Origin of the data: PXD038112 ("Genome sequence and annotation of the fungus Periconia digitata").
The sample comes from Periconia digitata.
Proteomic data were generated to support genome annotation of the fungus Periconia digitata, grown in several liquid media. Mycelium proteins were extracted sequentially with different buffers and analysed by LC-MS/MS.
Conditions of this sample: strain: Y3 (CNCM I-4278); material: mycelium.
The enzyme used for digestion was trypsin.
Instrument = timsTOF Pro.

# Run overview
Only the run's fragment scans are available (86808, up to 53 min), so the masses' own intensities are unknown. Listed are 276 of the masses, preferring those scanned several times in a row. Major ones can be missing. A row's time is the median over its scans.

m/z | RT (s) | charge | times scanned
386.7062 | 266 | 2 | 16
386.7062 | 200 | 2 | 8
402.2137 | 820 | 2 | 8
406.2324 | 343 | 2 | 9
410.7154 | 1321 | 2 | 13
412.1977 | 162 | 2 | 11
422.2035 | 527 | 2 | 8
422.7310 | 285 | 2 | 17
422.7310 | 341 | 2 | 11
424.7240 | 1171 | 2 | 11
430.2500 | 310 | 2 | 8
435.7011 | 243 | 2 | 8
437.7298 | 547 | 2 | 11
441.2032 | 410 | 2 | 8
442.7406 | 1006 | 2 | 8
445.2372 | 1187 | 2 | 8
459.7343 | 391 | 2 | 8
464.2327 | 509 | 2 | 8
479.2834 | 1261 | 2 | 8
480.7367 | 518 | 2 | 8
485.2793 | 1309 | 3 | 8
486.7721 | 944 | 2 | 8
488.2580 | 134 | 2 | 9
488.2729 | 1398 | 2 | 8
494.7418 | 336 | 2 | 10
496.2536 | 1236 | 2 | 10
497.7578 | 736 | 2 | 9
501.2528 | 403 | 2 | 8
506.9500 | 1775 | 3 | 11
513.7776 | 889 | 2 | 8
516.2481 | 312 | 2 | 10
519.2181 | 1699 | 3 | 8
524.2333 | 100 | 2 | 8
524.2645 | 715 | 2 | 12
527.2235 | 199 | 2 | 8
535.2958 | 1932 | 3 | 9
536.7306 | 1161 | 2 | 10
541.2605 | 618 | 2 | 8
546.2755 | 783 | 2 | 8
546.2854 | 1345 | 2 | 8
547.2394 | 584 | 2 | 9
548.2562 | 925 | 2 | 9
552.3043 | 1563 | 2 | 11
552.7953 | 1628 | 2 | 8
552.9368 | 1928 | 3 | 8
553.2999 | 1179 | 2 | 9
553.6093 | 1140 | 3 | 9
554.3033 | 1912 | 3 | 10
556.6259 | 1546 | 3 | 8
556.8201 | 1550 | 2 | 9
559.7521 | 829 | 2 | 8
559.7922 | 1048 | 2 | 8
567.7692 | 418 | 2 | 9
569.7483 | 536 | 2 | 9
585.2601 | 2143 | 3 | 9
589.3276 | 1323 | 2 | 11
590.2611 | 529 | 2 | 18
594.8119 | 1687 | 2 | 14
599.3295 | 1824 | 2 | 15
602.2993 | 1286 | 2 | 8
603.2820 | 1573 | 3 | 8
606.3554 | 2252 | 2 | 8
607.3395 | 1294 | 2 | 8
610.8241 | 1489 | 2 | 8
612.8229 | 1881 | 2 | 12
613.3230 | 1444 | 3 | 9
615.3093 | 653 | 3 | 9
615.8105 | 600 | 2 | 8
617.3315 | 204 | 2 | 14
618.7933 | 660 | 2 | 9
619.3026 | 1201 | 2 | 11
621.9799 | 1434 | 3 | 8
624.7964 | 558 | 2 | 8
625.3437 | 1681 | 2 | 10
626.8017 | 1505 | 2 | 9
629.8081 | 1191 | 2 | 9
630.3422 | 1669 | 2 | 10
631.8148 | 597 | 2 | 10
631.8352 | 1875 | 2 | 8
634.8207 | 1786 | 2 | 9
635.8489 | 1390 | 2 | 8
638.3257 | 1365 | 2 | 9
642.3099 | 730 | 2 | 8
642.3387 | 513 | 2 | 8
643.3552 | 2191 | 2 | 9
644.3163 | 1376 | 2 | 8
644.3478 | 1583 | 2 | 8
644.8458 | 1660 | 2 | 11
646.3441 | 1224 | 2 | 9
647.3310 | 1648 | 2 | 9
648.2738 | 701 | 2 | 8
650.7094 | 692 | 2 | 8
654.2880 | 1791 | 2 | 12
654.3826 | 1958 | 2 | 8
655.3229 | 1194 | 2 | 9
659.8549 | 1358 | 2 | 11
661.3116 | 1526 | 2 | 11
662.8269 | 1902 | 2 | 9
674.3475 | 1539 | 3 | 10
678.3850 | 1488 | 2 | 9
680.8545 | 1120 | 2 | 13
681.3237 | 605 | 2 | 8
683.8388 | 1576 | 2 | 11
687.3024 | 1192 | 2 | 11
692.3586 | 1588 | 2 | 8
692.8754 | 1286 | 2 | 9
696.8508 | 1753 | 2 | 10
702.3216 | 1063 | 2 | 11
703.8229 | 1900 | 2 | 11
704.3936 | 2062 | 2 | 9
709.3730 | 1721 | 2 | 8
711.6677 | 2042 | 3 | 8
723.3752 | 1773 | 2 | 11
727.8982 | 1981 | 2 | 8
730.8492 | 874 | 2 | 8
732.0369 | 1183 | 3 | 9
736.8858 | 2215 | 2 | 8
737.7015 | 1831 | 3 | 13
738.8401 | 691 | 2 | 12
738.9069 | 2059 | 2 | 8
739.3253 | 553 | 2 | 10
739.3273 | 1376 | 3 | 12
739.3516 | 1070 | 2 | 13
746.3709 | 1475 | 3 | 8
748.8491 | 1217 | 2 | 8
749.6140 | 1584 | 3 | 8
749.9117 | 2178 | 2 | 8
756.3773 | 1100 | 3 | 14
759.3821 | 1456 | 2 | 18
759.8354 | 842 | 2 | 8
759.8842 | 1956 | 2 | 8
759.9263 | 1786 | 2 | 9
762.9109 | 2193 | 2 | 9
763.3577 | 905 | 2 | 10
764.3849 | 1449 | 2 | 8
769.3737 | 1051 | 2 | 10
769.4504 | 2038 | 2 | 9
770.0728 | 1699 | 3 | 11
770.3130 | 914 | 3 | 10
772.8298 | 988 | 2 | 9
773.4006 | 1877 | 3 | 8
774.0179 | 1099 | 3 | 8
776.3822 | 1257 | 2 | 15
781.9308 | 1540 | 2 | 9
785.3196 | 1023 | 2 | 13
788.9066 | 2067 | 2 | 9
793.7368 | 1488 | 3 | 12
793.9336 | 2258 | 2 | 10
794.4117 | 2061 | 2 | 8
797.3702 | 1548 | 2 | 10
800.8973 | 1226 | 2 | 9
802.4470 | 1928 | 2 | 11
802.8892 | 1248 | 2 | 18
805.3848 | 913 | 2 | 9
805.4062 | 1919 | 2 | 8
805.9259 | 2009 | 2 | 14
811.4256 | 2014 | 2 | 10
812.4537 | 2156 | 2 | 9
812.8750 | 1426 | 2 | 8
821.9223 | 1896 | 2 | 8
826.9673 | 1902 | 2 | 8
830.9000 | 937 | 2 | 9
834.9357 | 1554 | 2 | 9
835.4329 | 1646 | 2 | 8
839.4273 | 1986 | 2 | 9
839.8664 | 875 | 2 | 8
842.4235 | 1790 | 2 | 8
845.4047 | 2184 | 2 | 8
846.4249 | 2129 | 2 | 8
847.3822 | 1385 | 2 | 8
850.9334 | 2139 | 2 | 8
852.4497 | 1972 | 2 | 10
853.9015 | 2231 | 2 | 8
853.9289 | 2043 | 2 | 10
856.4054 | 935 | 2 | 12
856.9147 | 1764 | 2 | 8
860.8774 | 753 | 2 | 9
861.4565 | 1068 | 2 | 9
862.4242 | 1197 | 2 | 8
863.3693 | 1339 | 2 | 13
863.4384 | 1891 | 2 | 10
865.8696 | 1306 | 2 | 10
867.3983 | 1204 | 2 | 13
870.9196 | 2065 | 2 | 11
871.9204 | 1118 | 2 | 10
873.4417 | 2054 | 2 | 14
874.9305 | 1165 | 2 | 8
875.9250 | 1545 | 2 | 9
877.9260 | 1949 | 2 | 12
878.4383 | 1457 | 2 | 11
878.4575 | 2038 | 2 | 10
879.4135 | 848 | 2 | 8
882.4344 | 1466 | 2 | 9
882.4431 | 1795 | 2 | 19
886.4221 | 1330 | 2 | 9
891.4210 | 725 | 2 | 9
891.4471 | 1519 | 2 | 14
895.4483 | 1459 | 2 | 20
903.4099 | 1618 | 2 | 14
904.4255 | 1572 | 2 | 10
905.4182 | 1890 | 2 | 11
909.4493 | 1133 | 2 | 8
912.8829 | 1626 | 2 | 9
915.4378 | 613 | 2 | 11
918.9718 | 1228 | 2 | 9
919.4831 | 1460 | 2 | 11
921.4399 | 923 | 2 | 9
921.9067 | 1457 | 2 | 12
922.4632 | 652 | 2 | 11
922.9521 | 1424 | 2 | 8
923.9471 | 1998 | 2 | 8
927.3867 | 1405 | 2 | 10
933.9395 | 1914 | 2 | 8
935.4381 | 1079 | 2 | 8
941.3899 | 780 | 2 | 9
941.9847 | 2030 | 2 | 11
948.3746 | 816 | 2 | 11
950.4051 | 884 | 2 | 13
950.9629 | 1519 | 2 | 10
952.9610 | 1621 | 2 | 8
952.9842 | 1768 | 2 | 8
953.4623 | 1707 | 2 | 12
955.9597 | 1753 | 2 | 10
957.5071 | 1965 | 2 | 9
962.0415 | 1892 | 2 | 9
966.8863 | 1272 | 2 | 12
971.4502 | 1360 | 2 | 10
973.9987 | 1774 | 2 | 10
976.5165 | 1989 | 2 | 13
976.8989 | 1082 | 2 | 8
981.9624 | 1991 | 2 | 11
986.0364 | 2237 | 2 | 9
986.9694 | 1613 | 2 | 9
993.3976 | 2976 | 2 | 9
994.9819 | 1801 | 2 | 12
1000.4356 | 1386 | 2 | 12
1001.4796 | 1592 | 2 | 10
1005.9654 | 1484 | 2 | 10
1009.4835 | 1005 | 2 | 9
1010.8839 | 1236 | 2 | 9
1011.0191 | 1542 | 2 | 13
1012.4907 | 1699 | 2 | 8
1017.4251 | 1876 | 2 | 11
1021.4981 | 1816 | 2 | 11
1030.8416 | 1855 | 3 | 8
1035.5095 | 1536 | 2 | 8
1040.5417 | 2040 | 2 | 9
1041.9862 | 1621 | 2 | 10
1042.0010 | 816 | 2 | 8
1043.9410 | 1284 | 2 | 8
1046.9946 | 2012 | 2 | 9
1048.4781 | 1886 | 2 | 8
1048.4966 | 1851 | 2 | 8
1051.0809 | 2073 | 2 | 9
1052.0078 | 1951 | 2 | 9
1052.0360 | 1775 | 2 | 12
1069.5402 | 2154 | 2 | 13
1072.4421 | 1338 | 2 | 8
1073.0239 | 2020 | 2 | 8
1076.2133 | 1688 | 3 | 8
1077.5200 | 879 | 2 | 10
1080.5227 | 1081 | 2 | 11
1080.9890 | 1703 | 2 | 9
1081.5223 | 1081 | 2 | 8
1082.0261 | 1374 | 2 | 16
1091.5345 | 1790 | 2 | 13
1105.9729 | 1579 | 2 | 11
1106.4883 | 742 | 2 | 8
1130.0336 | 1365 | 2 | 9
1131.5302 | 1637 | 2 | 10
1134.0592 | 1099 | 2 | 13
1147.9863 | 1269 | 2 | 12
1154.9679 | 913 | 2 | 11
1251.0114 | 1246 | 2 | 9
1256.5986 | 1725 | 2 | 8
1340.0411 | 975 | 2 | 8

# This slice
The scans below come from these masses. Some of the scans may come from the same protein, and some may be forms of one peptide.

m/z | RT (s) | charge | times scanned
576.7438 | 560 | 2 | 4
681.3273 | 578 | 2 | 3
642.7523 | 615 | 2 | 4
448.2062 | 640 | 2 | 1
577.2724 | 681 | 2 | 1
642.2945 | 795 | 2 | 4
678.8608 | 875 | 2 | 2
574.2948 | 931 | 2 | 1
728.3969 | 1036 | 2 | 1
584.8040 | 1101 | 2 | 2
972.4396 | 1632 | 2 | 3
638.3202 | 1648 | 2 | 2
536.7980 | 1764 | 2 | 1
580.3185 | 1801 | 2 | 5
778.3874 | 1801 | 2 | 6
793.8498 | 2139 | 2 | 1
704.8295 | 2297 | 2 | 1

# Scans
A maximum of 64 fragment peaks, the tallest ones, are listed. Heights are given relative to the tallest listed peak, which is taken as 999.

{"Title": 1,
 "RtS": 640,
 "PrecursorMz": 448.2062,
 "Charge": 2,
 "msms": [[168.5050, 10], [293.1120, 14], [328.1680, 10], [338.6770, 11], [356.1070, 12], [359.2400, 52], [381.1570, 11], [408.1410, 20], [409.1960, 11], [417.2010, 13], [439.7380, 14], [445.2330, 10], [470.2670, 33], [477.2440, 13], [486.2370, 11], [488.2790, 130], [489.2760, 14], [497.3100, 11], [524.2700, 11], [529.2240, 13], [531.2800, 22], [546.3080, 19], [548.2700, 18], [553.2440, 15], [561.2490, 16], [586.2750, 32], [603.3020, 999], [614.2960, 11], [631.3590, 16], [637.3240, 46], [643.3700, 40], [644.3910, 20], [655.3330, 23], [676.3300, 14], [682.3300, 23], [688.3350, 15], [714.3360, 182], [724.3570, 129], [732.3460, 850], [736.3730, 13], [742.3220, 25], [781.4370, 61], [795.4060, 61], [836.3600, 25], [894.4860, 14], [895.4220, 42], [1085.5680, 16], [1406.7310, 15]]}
Matched peaks: 293.1120: b2, 359.2400: y3, 408.1410: b3, 470.2670: y4-H2O, 488.2790: y4, 586.2750: y5-NH3, 603.3020: y5, 714.3360: y6-H2O, 732.3460: y6
Best match: YEDEIAR (secure)

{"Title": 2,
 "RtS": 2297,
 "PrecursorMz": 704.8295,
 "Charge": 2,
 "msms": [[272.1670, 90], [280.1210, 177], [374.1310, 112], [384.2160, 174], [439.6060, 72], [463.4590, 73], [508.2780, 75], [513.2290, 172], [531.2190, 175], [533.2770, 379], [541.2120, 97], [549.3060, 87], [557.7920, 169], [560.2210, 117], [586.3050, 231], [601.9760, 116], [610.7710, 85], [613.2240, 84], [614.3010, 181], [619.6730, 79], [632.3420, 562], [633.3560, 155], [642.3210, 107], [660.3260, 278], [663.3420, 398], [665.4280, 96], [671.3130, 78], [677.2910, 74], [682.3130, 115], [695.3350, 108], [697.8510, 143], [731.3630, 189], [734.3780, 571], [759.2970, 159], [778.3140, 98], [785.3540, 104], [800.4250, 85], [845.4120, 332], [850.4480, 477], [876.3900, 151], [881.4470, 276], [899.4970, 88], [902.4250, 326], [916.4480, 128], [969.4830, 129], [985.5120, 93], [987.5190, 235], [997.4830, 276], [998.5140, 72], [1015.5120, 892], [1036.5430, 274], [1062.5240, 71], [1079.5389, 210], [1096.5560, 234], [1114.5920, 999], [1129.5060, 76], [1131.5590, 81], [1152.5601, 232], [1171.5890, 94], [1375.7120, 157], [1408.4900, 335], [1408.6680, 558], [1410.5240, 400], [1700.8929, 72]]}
Matched peaks: 272.1670: y2, 533.2770: y4, 541.2120: b5-H2O, 632.3420: y5, 759.2970: b7-H2O, 850.4480: y7, 876.3900: b8, 1036.5430: y8
Best match: EGADWFAVFNPR (probable)

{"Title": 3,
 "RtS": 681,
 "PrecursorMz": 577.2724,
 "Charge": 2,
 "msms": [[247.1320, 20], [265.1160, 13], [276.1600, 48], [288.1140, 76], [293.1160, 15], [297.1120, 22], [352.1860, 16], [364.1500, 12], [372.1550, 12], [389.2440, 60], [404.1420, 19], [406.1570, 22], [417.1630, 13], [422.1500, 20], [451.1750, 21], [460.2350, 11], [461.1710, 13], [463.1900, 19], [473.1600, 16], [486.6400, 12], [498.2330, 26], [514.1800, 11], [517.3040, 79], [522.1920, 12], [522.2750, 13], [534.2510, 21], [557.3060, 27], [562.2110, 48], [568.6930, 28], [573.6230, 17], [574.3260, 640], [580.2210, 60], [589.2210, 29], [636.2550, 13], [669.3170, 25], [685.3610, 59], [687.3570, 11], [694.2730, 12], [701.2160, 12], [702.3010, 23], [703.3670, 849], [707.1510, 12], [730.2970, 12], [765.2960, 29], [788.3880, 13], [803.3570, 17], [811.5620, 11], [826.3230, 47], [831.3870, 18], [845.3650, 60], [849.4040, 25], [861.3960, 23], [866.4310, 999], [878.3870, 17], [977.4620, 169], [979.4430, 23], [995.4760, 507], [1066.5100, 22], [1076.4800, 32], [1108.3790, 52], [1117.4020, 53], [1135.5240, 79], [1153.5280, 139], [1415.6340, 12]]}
Matched peaks: 276.1600: y2, 288.1140: b3, 352.1860: y6^2, 364.1500: AEY internal, 389.2440: y3, 404.1420: EYE-H2O internal, 422.1500: EYE internal, 451.1750: b4, 498.2330: y8^2, 517.3040: y4, 557.3060: y5-NH3, 562.2110: b5-H2O, 574.3260: y5, 580.2210: b5, 685.3610: y6-H2O, 703.3670: y6, 765.2960: b7, 849.4040: y7-NH3, 866.4310: y7, 878.3870: b8, 977.4620: y8-H2O, 979.4430: b9, 995.4760: y8, 1066.5100: y9
Best match: SAEYEGQITR (secure)

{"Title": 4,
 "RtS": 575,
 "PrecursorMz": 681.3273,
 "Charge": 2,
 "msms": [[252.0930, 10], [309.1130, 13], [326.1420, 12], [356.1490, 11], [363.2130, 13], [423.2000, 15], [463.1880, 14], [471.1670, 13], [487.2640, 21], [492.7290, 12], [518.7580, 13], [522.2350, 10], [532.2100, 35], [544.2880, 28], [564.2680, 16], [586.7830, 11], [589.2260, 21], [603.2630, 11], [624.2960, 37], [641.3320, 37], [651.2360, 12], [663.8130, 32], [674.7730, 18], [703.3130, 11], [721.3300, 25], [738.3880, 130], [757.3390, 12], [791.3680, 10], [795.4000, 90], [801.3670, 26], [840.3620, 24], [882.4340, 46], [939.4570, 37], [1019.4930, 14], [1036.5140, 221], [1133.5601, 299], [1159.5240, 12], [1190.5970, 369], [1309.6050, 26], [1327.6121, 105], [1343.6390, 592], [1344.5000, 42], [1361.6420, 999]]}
Matched peaks: 309.1130: b4-NH3, 326.1420: b4, 423.2000: b5, 463.1880: b6-NH3, 487.2640: y4, 518.7580: y11^2, 544.2880: y5, 586.7830: y13-H2O^2, 624.2960: y6-NH3, 641.3320: y6, 703.3130: b9-H2O, 721.3300: b9, 738.3880: y7, 795.4000: y8, 801.3670: b10-NH3, 882.4340: y9, 939.4570: y10, 1019.4930: y11-NH3, 1036.5140: y11, 1133.5601: y12, 1190.5970: y13, 1361.6420: parent
Best match: GNGPPGSGPPGPSQR (secure)

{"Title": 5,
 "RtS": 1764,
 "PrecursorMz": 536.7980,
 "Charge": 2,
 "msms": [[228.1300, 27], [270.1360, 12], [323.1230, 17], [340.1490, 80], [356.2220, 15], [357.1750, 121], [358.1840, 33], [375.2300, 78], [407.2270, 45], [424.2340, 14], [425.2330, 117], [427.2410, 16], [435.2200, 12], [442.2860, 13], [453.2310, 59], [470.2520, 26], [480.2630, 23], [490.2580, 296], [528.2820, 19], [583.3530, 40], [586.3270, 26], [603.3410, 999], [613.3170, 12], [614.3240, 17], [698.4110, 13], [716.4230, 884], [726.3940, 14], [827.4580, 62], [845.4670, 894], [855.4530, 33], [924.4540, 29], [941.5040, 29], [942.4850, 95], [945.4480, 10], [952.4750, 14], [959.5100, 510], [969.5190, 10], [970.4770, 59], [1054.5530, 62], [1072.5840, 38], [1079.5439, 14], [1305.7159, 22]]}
Matched peaks: 228.1300: b2, 340.1490: b3-NH3, 357.1750: b3, 375.2300: y3, 453.2310: b4-NH3, 470.2520: b4, 480.2630: y8^2, 490.2580: y4, 528.2820: parent-NH3^2, 603.3410: y5, 698.4110: y6-H2O, 716.4230: y6, 827.4580: y7-H2O, 845.4670: y7, 941.5040: y8-H2O, 942.4850: y8-NH3, 959.5100: y8, 1072.5840: parent
Best match: LNELLDSIR (secure)

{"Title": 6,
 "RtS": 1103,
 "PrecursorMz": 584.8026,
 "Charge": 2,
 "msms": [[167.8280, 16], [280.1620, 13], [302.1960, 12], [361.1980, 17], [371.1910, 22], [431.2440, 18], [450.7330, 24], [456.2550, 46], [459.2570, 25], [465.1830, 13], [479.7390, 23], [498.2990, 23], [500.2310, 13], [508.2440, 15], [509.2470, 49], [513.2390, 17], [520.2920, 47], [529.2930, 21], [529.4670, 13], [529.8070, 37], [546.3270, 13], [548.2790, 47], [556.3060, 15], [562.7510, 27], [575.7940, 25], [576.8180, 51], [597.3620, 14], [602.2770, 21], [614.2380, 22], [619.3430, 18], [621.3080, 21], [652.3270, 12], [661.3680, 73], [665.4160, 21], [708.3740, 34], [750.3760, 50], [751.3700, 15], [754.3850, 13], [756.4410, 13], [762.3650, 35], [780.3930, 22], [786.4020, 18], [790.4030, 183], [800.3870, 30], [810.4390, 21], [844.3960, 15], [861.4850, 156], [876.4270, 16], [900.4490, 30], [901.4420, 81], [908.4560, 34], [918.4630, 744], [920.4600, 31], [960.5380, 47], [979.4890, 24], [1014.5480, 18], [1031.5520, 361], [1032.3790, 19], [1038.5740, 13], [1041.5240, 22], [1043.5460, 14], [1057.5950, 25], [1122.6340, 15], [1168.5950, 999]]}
Matched peaks: 361.1980: b3-H2O, 371.1910: IQE internal, 450.7330: y7-H2O^2, 500.2310: QEIE internal, 508.2440: b4, 548.2790: y4, 575.7940: parent-H2O^2, 661.3680: y5, 750.3760: b6, 790.4030: y6, 900.4490: y7-H2O, 901.4420: y7-NH3, 918.4630: y7, 1014.5480: y8-NH3, 1031.5520: y8
Best match: HIQEIEMIR (secure)

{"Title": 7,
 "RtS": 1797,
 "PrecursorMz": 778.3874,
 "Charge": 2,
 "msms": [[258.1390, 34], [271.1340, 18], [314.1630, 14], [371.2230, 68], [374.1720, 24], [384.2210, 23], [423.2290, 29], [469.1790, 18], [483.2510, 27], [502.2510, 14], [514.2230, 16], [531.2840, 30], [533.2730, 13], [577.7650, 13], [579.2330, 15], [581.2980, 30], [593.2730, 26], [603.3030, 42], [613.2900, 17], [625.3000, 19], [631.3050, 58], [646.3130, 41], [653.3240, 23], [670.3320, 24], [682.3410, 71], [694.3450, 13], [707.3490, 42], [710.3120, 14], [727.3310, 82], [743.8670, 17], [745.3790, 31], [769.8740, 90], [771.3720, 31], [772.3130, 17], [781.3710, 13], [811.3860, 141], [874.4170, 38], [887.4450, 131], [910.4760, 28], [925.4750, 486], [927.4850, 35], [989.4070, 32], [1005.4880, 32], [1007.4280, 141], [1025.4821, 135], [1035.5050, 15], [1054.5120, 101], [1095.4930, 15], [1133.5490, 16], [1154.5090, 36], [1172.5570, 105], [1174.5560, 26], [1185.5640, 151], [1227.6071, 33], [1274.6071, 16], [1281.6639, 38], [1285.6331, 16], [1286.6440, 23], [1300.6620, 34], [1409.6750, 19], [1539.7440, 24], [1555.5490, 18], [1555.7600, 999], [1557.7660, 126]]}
Matched peaks: 271.1340: b3, 384.2210: b4, 423.2290: y4, 531.2840: b5, 577.7650: y11-H2O^2, 581.2980: y6, 646.3130: b6, 682.3410: y7, 707.3490: y13^2, 745.3790: b7, 769.8740: parent-NH3^2, 811.3860: y8, 874.4170: b8, 1025.4821: y10, 1133.5490: b11, 1172.5570: y11, 1285.6331: y12, 1286.6440: y12 M+1, 1555.7600: parent
Best match: AAQIFDVETGTPVAH (secure)

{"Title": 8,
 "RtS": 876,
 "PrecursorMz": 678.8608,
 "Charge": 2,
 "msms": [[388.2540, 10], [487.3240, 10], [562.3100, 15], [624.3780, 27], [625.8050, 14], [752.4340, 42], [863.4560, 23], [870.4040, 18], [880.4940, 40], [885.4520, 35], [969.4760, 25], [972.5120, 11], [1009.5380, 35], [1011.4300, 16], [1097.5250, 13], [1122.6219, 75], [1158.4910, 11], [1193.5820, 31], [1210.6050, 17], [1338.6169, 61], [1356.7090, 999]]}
Matched peaks: 388.2540: y3, 487.3240: y4, 624.3780: y5, 752.4340: y6, 863.4560: y7-NH3, 870.4040: b7, 880.4940: y7, 969.4760: b8, 1009.5380: y8, 1097.5250: b9, 1122.6219: y9, 1193.5820: b10-NH3, 1210.6050: b10, 1356.7090: parent
Best match: YALEQQHVQIK (secure)

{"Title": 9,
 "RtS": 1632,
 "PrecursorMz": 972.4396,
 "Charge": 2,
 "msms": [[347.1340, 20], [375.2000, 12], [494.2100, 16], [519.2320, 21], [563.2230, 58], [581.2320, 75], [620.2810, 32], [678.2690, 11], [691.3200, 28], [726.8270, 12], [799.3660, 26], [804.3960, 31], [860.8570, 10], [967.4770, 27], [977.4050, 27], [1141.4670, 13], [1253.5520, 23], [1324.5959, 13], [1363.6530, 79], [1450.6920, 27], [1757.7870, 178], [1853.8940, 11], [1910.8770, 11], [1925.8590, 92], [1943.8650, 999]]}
Matched peaks: 347.1340: b3, 494.2100: b4, 519.2320: y5, 563.2230: b5-H2O, 581.2320: b5, 620.2810: y6, 691.3200: y7, 799.3660: y15^2, 804.3960: y8, 967.4770: y9, 977.4050: b9, 1253.5520: b11, 1324.5959: b12, 1363.6530: y13, 1450.6920: y14, 1757.7870: y16, 1943.8650: parent
Best match: SVC[Carbamidomethyl]FSPNGQYLATGAEDK (secure)

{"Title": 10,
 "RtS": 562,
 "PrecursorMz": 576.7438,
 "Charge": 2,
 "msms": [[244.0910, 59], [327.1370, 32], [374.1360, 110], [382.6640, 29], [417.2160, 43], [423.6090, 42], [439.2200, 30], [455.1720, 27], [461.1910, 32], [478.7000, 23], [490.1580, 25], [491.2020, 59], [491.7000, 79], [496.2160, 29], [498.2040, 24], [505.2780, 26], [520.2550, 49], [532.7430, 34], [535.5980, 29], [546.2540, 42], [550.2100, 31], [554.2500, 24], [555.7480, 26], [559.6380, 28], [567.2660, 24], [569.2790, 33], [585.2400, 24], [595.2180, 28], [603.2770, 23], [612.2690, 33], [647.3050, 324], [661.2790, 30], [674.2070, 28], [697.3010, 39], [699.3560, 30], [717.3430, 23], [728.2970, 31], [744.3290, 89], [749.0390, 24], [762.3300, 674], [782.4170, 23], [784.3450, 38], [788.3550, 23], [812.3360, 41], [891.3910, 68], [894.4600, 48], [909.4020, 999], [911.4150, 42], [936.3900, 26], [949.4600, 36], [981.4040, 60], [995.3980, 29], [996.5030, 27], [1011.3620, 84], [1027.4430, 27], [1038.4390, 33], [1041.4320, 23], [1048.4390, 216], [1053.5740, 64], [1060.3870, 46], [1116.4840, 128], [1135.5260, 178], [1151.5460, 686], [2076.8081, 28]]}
Matched peaks: 244.0910: b2, 417.2160: y3, 546.2540: y4, 647.3050: y5, 762.3300: y6, 891.3910: y7-H2O, 909.4020: y7, 1038.4390: y8
Best match: NEFDTENQR (secure)

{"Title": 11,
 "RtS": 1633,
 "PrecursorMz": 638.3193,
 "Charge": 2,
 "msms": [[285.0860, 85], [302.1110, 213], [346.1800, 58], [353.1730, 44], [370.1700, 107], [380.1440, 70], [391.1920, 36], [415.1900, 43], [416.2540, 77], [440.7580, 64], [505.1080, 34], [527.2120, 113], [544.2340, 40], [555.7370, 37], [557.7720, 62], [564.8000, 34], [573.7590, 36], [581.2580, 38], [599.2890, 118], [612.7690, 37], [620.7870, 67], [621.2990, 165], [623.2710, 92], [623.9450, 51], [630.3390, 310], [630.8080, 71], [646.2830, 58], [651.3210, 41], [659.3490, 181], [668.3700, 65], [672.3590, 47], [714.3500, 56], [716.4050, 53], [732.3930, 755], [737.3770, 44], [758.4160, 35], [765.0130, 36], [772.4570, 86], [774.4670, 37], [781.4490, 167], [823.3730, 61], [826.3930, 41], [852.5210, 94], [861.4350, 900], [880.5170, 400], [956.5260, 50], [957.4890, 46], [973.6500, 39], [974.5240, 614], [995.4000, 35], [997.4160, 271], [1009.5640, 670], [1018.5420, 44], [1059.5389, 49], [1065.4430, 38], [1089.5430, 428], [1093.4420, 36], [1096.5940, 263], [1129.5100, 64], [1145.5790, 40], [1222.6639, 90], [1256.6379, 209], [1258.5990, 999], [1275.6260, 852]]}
Matched peaks: 302.1110: b2, 415.1900: b3, 416.2540: y3, 544.2340: b4, 732.3930: y6, 861.4350: y7, 957.4890: y8-NH3, 974.5240: y8, 1089.5430: y9, 1275.6260: parent
Best match: WDLETNTQLR (secure)

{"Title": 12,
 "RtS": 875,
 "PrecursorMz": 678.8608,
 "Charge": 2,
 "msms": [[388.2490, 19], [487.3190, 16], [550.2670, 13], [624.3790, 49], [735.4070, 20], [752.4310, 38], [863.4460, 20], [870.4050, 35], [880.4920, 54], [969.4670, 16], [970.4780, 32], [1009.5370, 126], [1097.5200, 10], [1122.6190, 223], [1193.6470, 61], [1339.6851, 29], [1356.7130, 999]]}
Same precursor as scan 8 and at about the same time. The peaks in common include that scan's b9, y3, y4, y5, y6, y7, y8 and y9.
Matched peaks: 388.2490: y3, 487.3190: y4, 624.3790: y5, 735.4070: y6-NH3, 752.4310: y6, 870.4050: b7, 880.4920: y7, 969.4670: b8, 1009.5370: y8, 1097.5200: b9, 1122.6190: y9, 1193.6470: y10, 1356.7130: parent
Best match: YALEQQHVQIK (secure)

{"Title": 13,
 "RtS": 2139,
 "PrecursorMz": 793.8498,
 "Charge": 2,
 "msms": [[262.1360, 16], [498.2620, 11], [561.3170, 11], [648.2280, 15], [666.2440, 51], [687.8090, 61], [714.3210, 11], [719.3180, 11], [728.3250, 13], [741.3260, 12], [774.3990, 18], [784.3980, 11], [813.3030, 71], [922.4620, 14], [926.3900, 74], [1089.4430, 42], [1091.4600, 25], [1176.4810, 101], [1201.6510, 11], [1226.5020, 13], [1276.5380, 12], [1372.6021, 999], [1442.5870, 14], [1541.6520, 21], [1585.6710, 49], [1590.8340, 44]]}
Matched peaks: 262.1360: y2, 498.2620: b5, 648.2280: y5-H2O, 666.2440: y5, 774.3990: b7, 813.3030: y6, 926.3900: y7, 1089.4430: y8, 1176.4810: y9, 1372.6021: y11
Best match: DVPVSYLFC[Carbamidomethyl]EDDK (secure)

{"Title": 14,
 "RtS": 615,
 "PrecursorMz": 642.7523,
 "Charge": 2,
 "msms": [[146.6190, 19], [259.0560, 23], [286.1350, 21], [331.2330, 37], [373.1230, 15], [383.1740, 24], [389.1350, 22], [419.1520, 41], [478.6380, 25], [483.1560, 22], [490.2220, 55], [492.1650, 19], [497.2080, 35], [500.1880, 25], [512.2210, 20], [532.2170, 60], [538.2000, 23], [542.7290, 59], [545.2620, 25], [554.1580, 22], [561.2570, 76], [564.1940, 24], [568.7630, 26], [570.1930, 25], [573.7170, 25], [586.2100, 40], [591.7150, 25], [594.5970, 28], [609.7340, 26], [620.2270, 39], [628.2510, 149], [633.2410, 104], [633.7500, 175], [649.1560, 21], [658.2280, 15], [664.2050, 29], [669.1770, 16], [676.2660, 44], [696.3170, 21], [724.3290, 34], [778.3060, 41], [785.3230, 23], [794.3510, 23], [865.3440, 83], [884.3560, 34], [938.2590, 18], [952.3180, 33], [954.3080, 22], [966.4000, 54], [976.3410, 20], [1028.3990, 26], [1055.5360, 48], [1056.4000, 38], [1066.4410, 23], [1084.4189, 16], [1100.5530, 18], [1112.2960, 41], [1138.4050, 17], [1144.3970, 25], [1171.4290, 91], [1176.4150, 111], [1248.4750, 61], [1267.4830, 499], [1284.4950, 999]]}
Matched peaks: 286.1350: b3, 490.2220: y5, 500.1880: y9^2, 561.2570: y6, 586.2100: y11^2, 633.7500: parent-H2O^2, 724.3290: y7, 884.3560: y8, 1056.4000: y10, 1138.4050: b11, 1171.4290: y11
Best match: IDGDC[Carbamidomethyl]YAGNDGK (secure)

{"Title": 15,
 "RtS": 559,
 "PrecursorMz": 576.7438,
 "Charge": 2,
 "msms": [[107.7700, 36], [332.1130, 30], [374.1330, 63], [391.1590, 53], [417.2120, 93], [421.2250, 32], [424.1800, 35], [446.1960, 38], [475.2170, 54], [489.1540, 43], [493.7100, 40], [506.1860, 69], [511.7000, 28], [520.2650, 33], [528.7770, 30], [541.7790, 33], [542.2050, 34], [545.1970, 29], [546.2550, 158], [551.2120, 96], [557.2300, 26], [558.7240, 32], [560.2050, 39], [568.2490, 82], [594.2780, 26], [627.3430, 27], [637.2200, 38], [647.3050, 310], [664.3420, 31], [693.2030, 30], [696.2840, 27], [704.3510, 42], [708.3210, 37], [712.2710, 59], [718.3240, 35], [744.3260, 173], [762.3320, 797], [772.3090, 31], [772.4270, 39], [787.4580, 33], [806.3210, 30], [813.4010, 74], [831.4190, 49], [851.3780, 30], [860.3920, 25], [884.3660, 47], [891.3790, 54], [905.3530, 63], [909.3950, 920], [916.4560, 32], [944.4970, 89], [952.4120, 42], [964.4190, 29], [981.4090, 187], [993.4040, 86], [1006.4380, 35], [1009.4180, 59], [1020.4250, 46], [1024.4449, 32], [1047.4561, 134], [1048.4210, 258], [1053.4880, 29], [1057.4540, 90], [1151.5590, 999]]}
Same precursor as scan 10 and at about the same time. The peaks in common include scan 10's y3, y4, y5, y6 and y7.
Matched peaks: 374.1330: b3-NH3, 391.1590: b3, 417.2120: y3, 446.1960: y7-H2O^2, 489.1540: b4-NH3, 506.1860: b4, 546.2550: y4, 647.3050: y5, 744.3260: y6-H2O, 762.3320: y6, 891.3790: y7-H2O, 909.3950: y7, 1020.4250: y8-H2O
Best match: NEFDTENQR (secure)

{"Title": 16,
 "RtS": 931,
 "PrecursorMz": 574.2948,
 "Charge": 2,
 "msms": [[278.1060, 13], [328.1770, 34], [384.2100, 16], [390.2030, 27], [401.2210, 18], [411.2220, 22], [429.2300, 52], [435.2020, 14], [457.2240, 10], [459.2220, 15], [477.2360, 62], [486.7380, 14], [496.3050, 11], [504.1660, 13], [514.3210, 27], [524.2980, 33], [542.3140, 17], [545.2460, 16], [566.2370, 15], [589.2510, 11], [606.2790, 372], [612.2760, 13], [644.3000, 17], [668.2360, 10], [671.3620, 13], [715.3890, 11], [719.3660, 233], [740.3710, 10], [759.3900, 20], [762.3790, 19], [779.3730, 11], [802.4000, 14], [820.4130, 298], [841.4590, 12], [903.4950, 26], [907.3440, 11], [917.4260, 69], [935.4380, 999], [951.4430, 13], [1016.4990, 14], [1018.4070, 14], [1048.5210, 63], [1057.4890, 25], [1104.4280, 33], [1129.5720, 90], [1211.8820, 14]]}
Matched peaks: 390.2030: y4, 411.2220: b4-H2O, 429.2300: b4, 459.2220: y5-H2O, 477.2360: y5, 514.3210: a5, 524.2980: b5-H2O, 542.3140: b5, 589.2510: y6-NH3, 606.2790: y6, 671.3620: b6, 719.3660: y7, 740.3710: b7-H2O, 802.4000: y8-H2O, 820.4130: y8, 917.4260: y9-H2O, 935.4380: y9, 1048.5210: y10
Best match: VIDTIESASGR (secure)

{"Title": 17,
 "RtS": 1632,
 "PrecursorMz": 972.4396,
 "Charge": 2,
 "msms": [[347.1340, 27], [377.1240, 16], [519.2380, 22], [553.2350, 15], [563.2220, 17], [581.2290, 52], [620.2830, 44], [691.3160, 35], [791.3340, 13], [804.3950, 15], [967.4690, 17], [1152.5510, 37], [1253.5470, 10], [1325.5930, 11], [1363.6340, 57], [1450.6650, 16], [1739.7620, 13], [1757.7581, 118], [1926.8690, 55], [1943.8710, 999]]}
Same precursor as scan 9 and at about the same time. The peaks in common include scan 9's y5, y6, y7, y8, y9, y13, y14 and y16.
Matched peaks: 347.1340: b3, 519.2380: y5, 553.2350: a5, 563.2220: b5-H2O, 581.2290: b5, 620.2830: y6, 691.3160: y7, 804.3950: y8, 967.4690: y9, 1152.5510: y11, 1253.5470: b11, 1363.6340: y13, 1450.6650: y14, 1739.7620: y16-H2O, 1757.7581: y16
Best match: SVC[Carbamidomethyl]FSPNGQYLATGAEDK (secure)

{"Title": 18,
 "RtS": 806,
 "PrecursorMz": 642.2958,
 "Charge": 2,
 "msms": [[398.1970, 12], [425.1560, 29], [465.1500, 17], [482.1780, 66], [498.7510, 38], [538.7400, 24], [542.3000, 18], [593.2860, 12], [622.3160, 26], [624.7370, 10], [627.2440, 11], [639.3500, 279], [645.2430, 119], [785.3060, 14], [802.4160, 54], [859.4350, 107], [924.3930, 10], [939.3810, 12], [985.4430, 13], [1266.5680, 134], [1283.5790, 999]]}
Matched peaks: 425.1560: b3, 465.1500: b4-NH3, 482.1780: b4, 498.7510: y9^2, 542.3000: y5, 639.3500: y6, 645.2430: b5, 802.4160: y7, 859.4350: y8, 1283.5790: parent
Best match: [Acetyl]-MNHGYPPAAQR (secure)

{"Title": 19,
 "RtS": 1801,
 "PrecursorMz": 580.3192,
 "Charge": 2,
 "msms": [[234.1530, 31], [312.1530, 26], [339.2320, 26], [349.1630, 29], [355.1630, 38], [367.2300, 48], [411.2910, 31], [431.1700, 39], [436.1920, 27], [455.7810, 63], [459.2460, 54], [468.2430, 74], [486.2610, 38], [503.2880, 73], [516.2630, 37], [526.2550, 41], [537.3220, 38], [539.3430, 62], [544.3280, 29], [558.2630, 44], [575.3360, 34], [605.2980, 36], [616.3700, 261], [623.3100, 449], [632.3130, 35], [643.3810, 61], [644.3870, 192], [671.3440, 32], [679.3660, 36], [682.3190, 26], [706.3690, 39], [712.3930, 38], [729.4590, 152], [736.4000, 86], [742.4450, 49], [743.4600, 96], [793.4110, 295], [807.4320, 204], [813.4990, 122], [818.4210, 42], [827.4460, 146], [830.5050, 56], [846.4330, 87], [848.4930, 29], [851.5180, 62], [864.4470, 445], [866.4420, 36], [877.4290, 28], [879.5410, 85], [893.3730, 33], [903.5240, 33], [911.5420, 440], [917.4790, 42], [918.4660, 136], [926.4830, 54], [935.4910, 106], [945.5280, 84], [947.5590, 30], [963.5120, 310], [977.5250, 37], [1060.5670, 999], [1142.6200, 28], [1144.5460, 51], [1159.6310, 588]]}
Matched peaks: 349.1630: y3, 367.2300: b4, 575.3360: y5, 706.3690: y6, 793.4110: y7, 846.4330: y8-H2O, 864.4470: y8, 926.4830: b9, 963.5120: y9, 1060.5670: y10, 1159.6310: parent
Best match: VPVASMILDSK (probable)

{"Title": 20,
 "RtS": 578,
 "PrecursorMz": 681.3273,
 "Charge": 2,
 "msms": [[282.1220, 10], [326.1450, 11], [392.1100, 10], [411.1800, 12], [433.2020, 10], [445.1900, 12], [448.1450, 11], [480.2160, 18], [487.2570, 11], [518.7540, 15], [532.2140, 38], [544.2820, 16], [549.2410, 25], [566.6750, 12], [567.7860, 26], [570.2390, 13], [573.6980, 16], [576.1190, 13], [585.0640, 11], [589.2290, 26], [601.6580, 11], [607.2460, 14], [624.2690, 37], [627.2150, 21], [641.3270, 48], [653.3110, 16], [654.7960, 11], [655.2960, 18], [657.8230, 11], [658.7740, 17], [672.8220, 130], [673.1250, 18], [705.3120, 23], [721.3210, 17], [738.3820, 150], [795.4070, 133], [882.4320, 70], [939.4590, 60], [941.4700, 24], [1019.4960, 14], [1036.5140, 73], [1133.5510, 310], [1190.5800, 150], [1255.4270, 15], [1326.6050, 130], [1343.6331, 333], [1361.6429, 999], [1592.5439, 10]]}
Same precursor as scan 4 and at about the same time. Recurring here: that scan's y7, y8, y9, y10, y11, y11^2, y12 and y13.
Matched peaks: 326.1450: b4, 433.2020: y9-NH3^2, 480.2160: b6, 487.2570: y4, 518.7540: y11^2, 544.2820: y5, 549.2410: b7-H2O, 607.2460: b8-NH3, 624.2690: b8, 641.3270: y6, 672.8220: parent-NH3^2, 721.3210: b9, 738.3820: y7, 795.4070: y8, 882.4320: y9, 939.4590: y10, 1019.4960: y11-NH3, 1036.5140: y11, 1133.5510: y12, 1190.5800: y13, 1361.6429: parent
Best match: GNGPPGSGPPGPSQR (secure)

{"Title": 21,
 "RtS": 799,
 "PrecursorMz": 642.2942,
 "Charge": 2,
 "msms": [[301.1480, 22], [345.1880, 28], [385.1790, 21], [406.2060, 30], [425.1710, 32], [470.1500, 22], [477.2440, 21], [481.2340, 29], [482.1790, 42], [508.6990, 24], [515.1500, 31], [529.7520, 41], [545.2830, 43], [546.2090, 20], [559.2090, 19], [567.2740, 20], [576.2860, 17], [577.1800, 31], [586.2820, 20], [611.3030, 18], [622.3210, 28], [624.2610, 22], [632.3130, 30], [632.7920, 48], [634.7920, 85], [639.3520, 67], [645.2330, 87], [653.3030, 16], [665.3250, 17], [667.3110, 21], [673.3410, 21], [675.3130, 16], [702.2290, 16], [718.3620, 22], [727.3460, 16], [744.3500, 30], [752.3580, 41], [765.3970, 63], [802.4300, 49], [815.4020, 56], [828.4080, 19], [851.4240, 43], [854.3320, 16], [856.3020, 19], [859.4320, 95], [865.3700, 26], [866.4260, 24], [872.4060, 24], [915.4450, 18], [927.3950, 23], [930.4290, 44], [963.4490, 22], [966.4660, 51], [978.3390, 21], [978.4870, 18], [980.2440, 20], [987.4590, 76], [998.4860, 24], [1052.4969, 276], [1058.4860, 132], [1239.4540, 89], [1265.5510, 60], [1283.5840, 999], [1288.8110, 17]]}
The same precursor as scan 18 and at about the same time. Recurring here: that scan's b4, b5, y6, y7 and y8.
Matched peaks: 482.1790: b4, 622.3210: y6-NH3, 639.3520: y6, 645.2330: b5, 802.4300: y7, 859.4320: y8, 1283.5840: parent
Best match: [Acetyl]-MNHGYPPAAQR (probable)
Probable co-eluting peptide: MVSGGVSSTAAMGK/2 at m/z 641.80, with 406.2060: y4, 477.2440: y5, 665.3250: y7, 752.3580: y8, 851.4240: y9, 1052.4969: y12

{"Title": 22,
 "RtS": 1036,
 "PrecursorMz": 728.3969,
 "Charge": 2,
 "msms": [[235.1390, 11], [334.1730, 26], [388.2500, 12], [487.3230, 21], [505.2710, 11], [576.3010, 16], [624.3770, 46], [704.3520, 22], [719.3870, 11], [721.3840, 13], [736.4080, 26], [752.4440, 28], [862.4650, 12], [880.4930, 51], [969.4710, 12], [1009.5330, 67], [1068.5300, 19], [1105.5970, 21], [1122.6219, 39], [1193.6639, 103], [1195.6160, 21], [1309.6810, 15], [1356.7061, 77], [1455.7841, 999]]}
Compared with scan 8, the neutral mass is about 99.07 Da heavier. Shared peaks include scan 8's y3, y4, y5, y6, y7, y8 and y9. Moved by the same mass: that scan's b7 to 969.4710 (b8 here), b8 to 1068.5300 (b9 here), b10 to 1309.6810 (b11 here).
Matched peaks: 235.1390: a2, 334.1730: b3, 388.2500: y3, 487.3230: y4, 505.2710: y8^2, 576.3010: b5, 624.3770: y5, 704.3520: b6, 719.3870: parent-H2O^2, 752.4440: y6, 880.4930: y7, 969.4710: b8, 1009.5330: y8, 1068.5300: b9, 1105.5970: y9-NH3, 1122.6219: y9, 1193.6639: y10, 1309.6810: b11, 1356.7061: y11, 1455.7841: parent
Best match: VYALEQQHVQIK (secure)

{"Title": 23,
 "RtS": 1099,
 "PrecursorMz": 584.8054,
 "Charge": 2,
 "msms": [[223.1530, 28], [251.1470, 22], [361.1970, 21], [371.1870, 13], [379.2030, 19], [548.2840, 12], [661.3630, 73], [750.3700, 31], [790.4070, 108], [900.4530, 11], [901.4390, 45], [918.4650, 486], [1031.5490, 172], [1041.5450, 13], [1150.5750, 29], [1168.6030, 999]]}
The same precursor as scan 6 and at about the same time. Recurring here: scan 6's b6, y4, y5, y6, y7 and y8.
Matched peaks: 223.1530: a2, 251.1470: b2, 361.1970: b3-H2O, 371.1870: IQE internal, 379.2030: b3, 548.2840: y4, 661.3630: y5, 750.3700: b6, 790.4070: y6, 900.4530: y7-H2O, 901.4390: y7-NH3, 918.4650: y7, 1031.5490: y8, 1168.6030: parent
Best match: HIQEIEMIR (secure)

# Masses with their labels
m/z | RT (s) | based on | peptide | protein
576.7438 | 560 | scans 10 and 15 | NEFDTENQR | Transcriptional repressor Tup1 N-terminal domain-containing protein (A0A9W4UEJ3)
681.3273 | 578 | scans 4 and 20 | GNGPPGSGPPGPSQR | Transcriptional repressor Tup1 N-terminal domain-containing protein (A0A9W4UEJ3)
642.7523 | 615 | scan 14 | IDGDC[Carbamidomethyl]YAGNDGK | N-acetyltransferase domain-containing protein (A0A9W4U3X1)
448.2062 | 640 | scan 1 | YEDEIAR | Transcriptional repressor Tup1 N-terminal domain-containing protein (A0A9W4UEJ3)
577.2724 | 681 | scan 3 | SAEYEGQITR | Transcriptional repressor Tup1 N-terminal domain-containing protein (A0A9W4UEJ3)
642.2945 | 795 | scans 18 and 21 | [Acetyl]-MNHGYPPAAQR | Transcriptional repressor Tup1 N-terminal domain-containing protein (A0A9W4UEJ3)
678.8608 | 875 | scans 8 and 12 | YALEQQHVQIK | Transcriptional repressor Tup1 N-terminal domain-containing protein (A0A9W4UEJ3)
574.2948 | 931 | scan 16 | VIDTIESASGR | AB hydrolase-1 domain-containing protein (A0A9W4XML0)
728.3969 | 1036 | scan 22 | VYALEQQHVQIK | Transcriptional repressor Tup1 N-terminal domain-containing protein (A0A9W4UEJ3)
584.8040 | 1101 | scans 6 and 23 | HIQEIEMIR | Transcriptional repressor Tup1 N-terminal domain-containing protein (A0A9W4UEJ3)
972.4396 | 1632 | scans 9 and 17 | SVC[Carbamidomethyl]FSPNGQYLATGAEDK | Transcriptional repressor Tup1 N-terminal domain-containing protein (A0A9W4UEJ3)
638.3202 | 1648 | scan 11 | WDLETNTQLR | Transcriptional repressor Tup1 N-terminal domain-containing protein (A0A9W4UEJ3)
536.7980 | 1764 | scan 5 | LNELLDSIR | Transcriptional repressor Tup1 N-terminal domain-containing protein (A0A9W4UEJ3)
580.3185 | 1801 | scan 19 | VPVASMILDSK | N-acetyltransferase domain-containing protein (A0A9W4U3X1)
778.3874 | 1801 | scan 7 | AAQIFDVETGTPVAH | Transcriptional repressor Tup1 N-terminal domain-containing protein (A0A9W4UEJ3)
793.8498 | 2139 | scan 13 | DVPVSYLFC[Carbamidomethyl]EDDK | AB hydrolase-1 domain-containing protein (A0A9W4XML0)
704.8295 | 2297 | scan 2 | EGADWFAVFNPR | Transcriptional repressor Tup1 N-terminal domain-containing protein (A0A9W4UEJ3)

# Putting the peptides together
- Scans 1, 2, 3, 4, 5, 6, 7, 8, 9, 10, 11, 12, 15, 17, 18, 20, 21, 22 and 23: 13 peptides of Transcriptional repressor Tup1 N-terminal domain-containing protein (PDIGIT_LOCUS6484, A0A9W4UEJ3). These scans cover residues 1-63, 66-77, 80-86, 262-273, 311-325, 341-358 and 405-414 of its 594 residues.
- Scans 13 and 16: 2 peptides of AB hydrolase-1 domain-containing protein (PDIGIT_LOCUS10221, A0A9W4XML0). These scans cover residues 196-208 and 218-228 of its 263 residues.
- Scans 14 and 19: 2 peptides of N-acetyltransferase domain-containing protein (PDIGIT_LOCUS238, A0A9W4U3X1). These scans cover residues 108-118 and 175-186 of its 217 residues.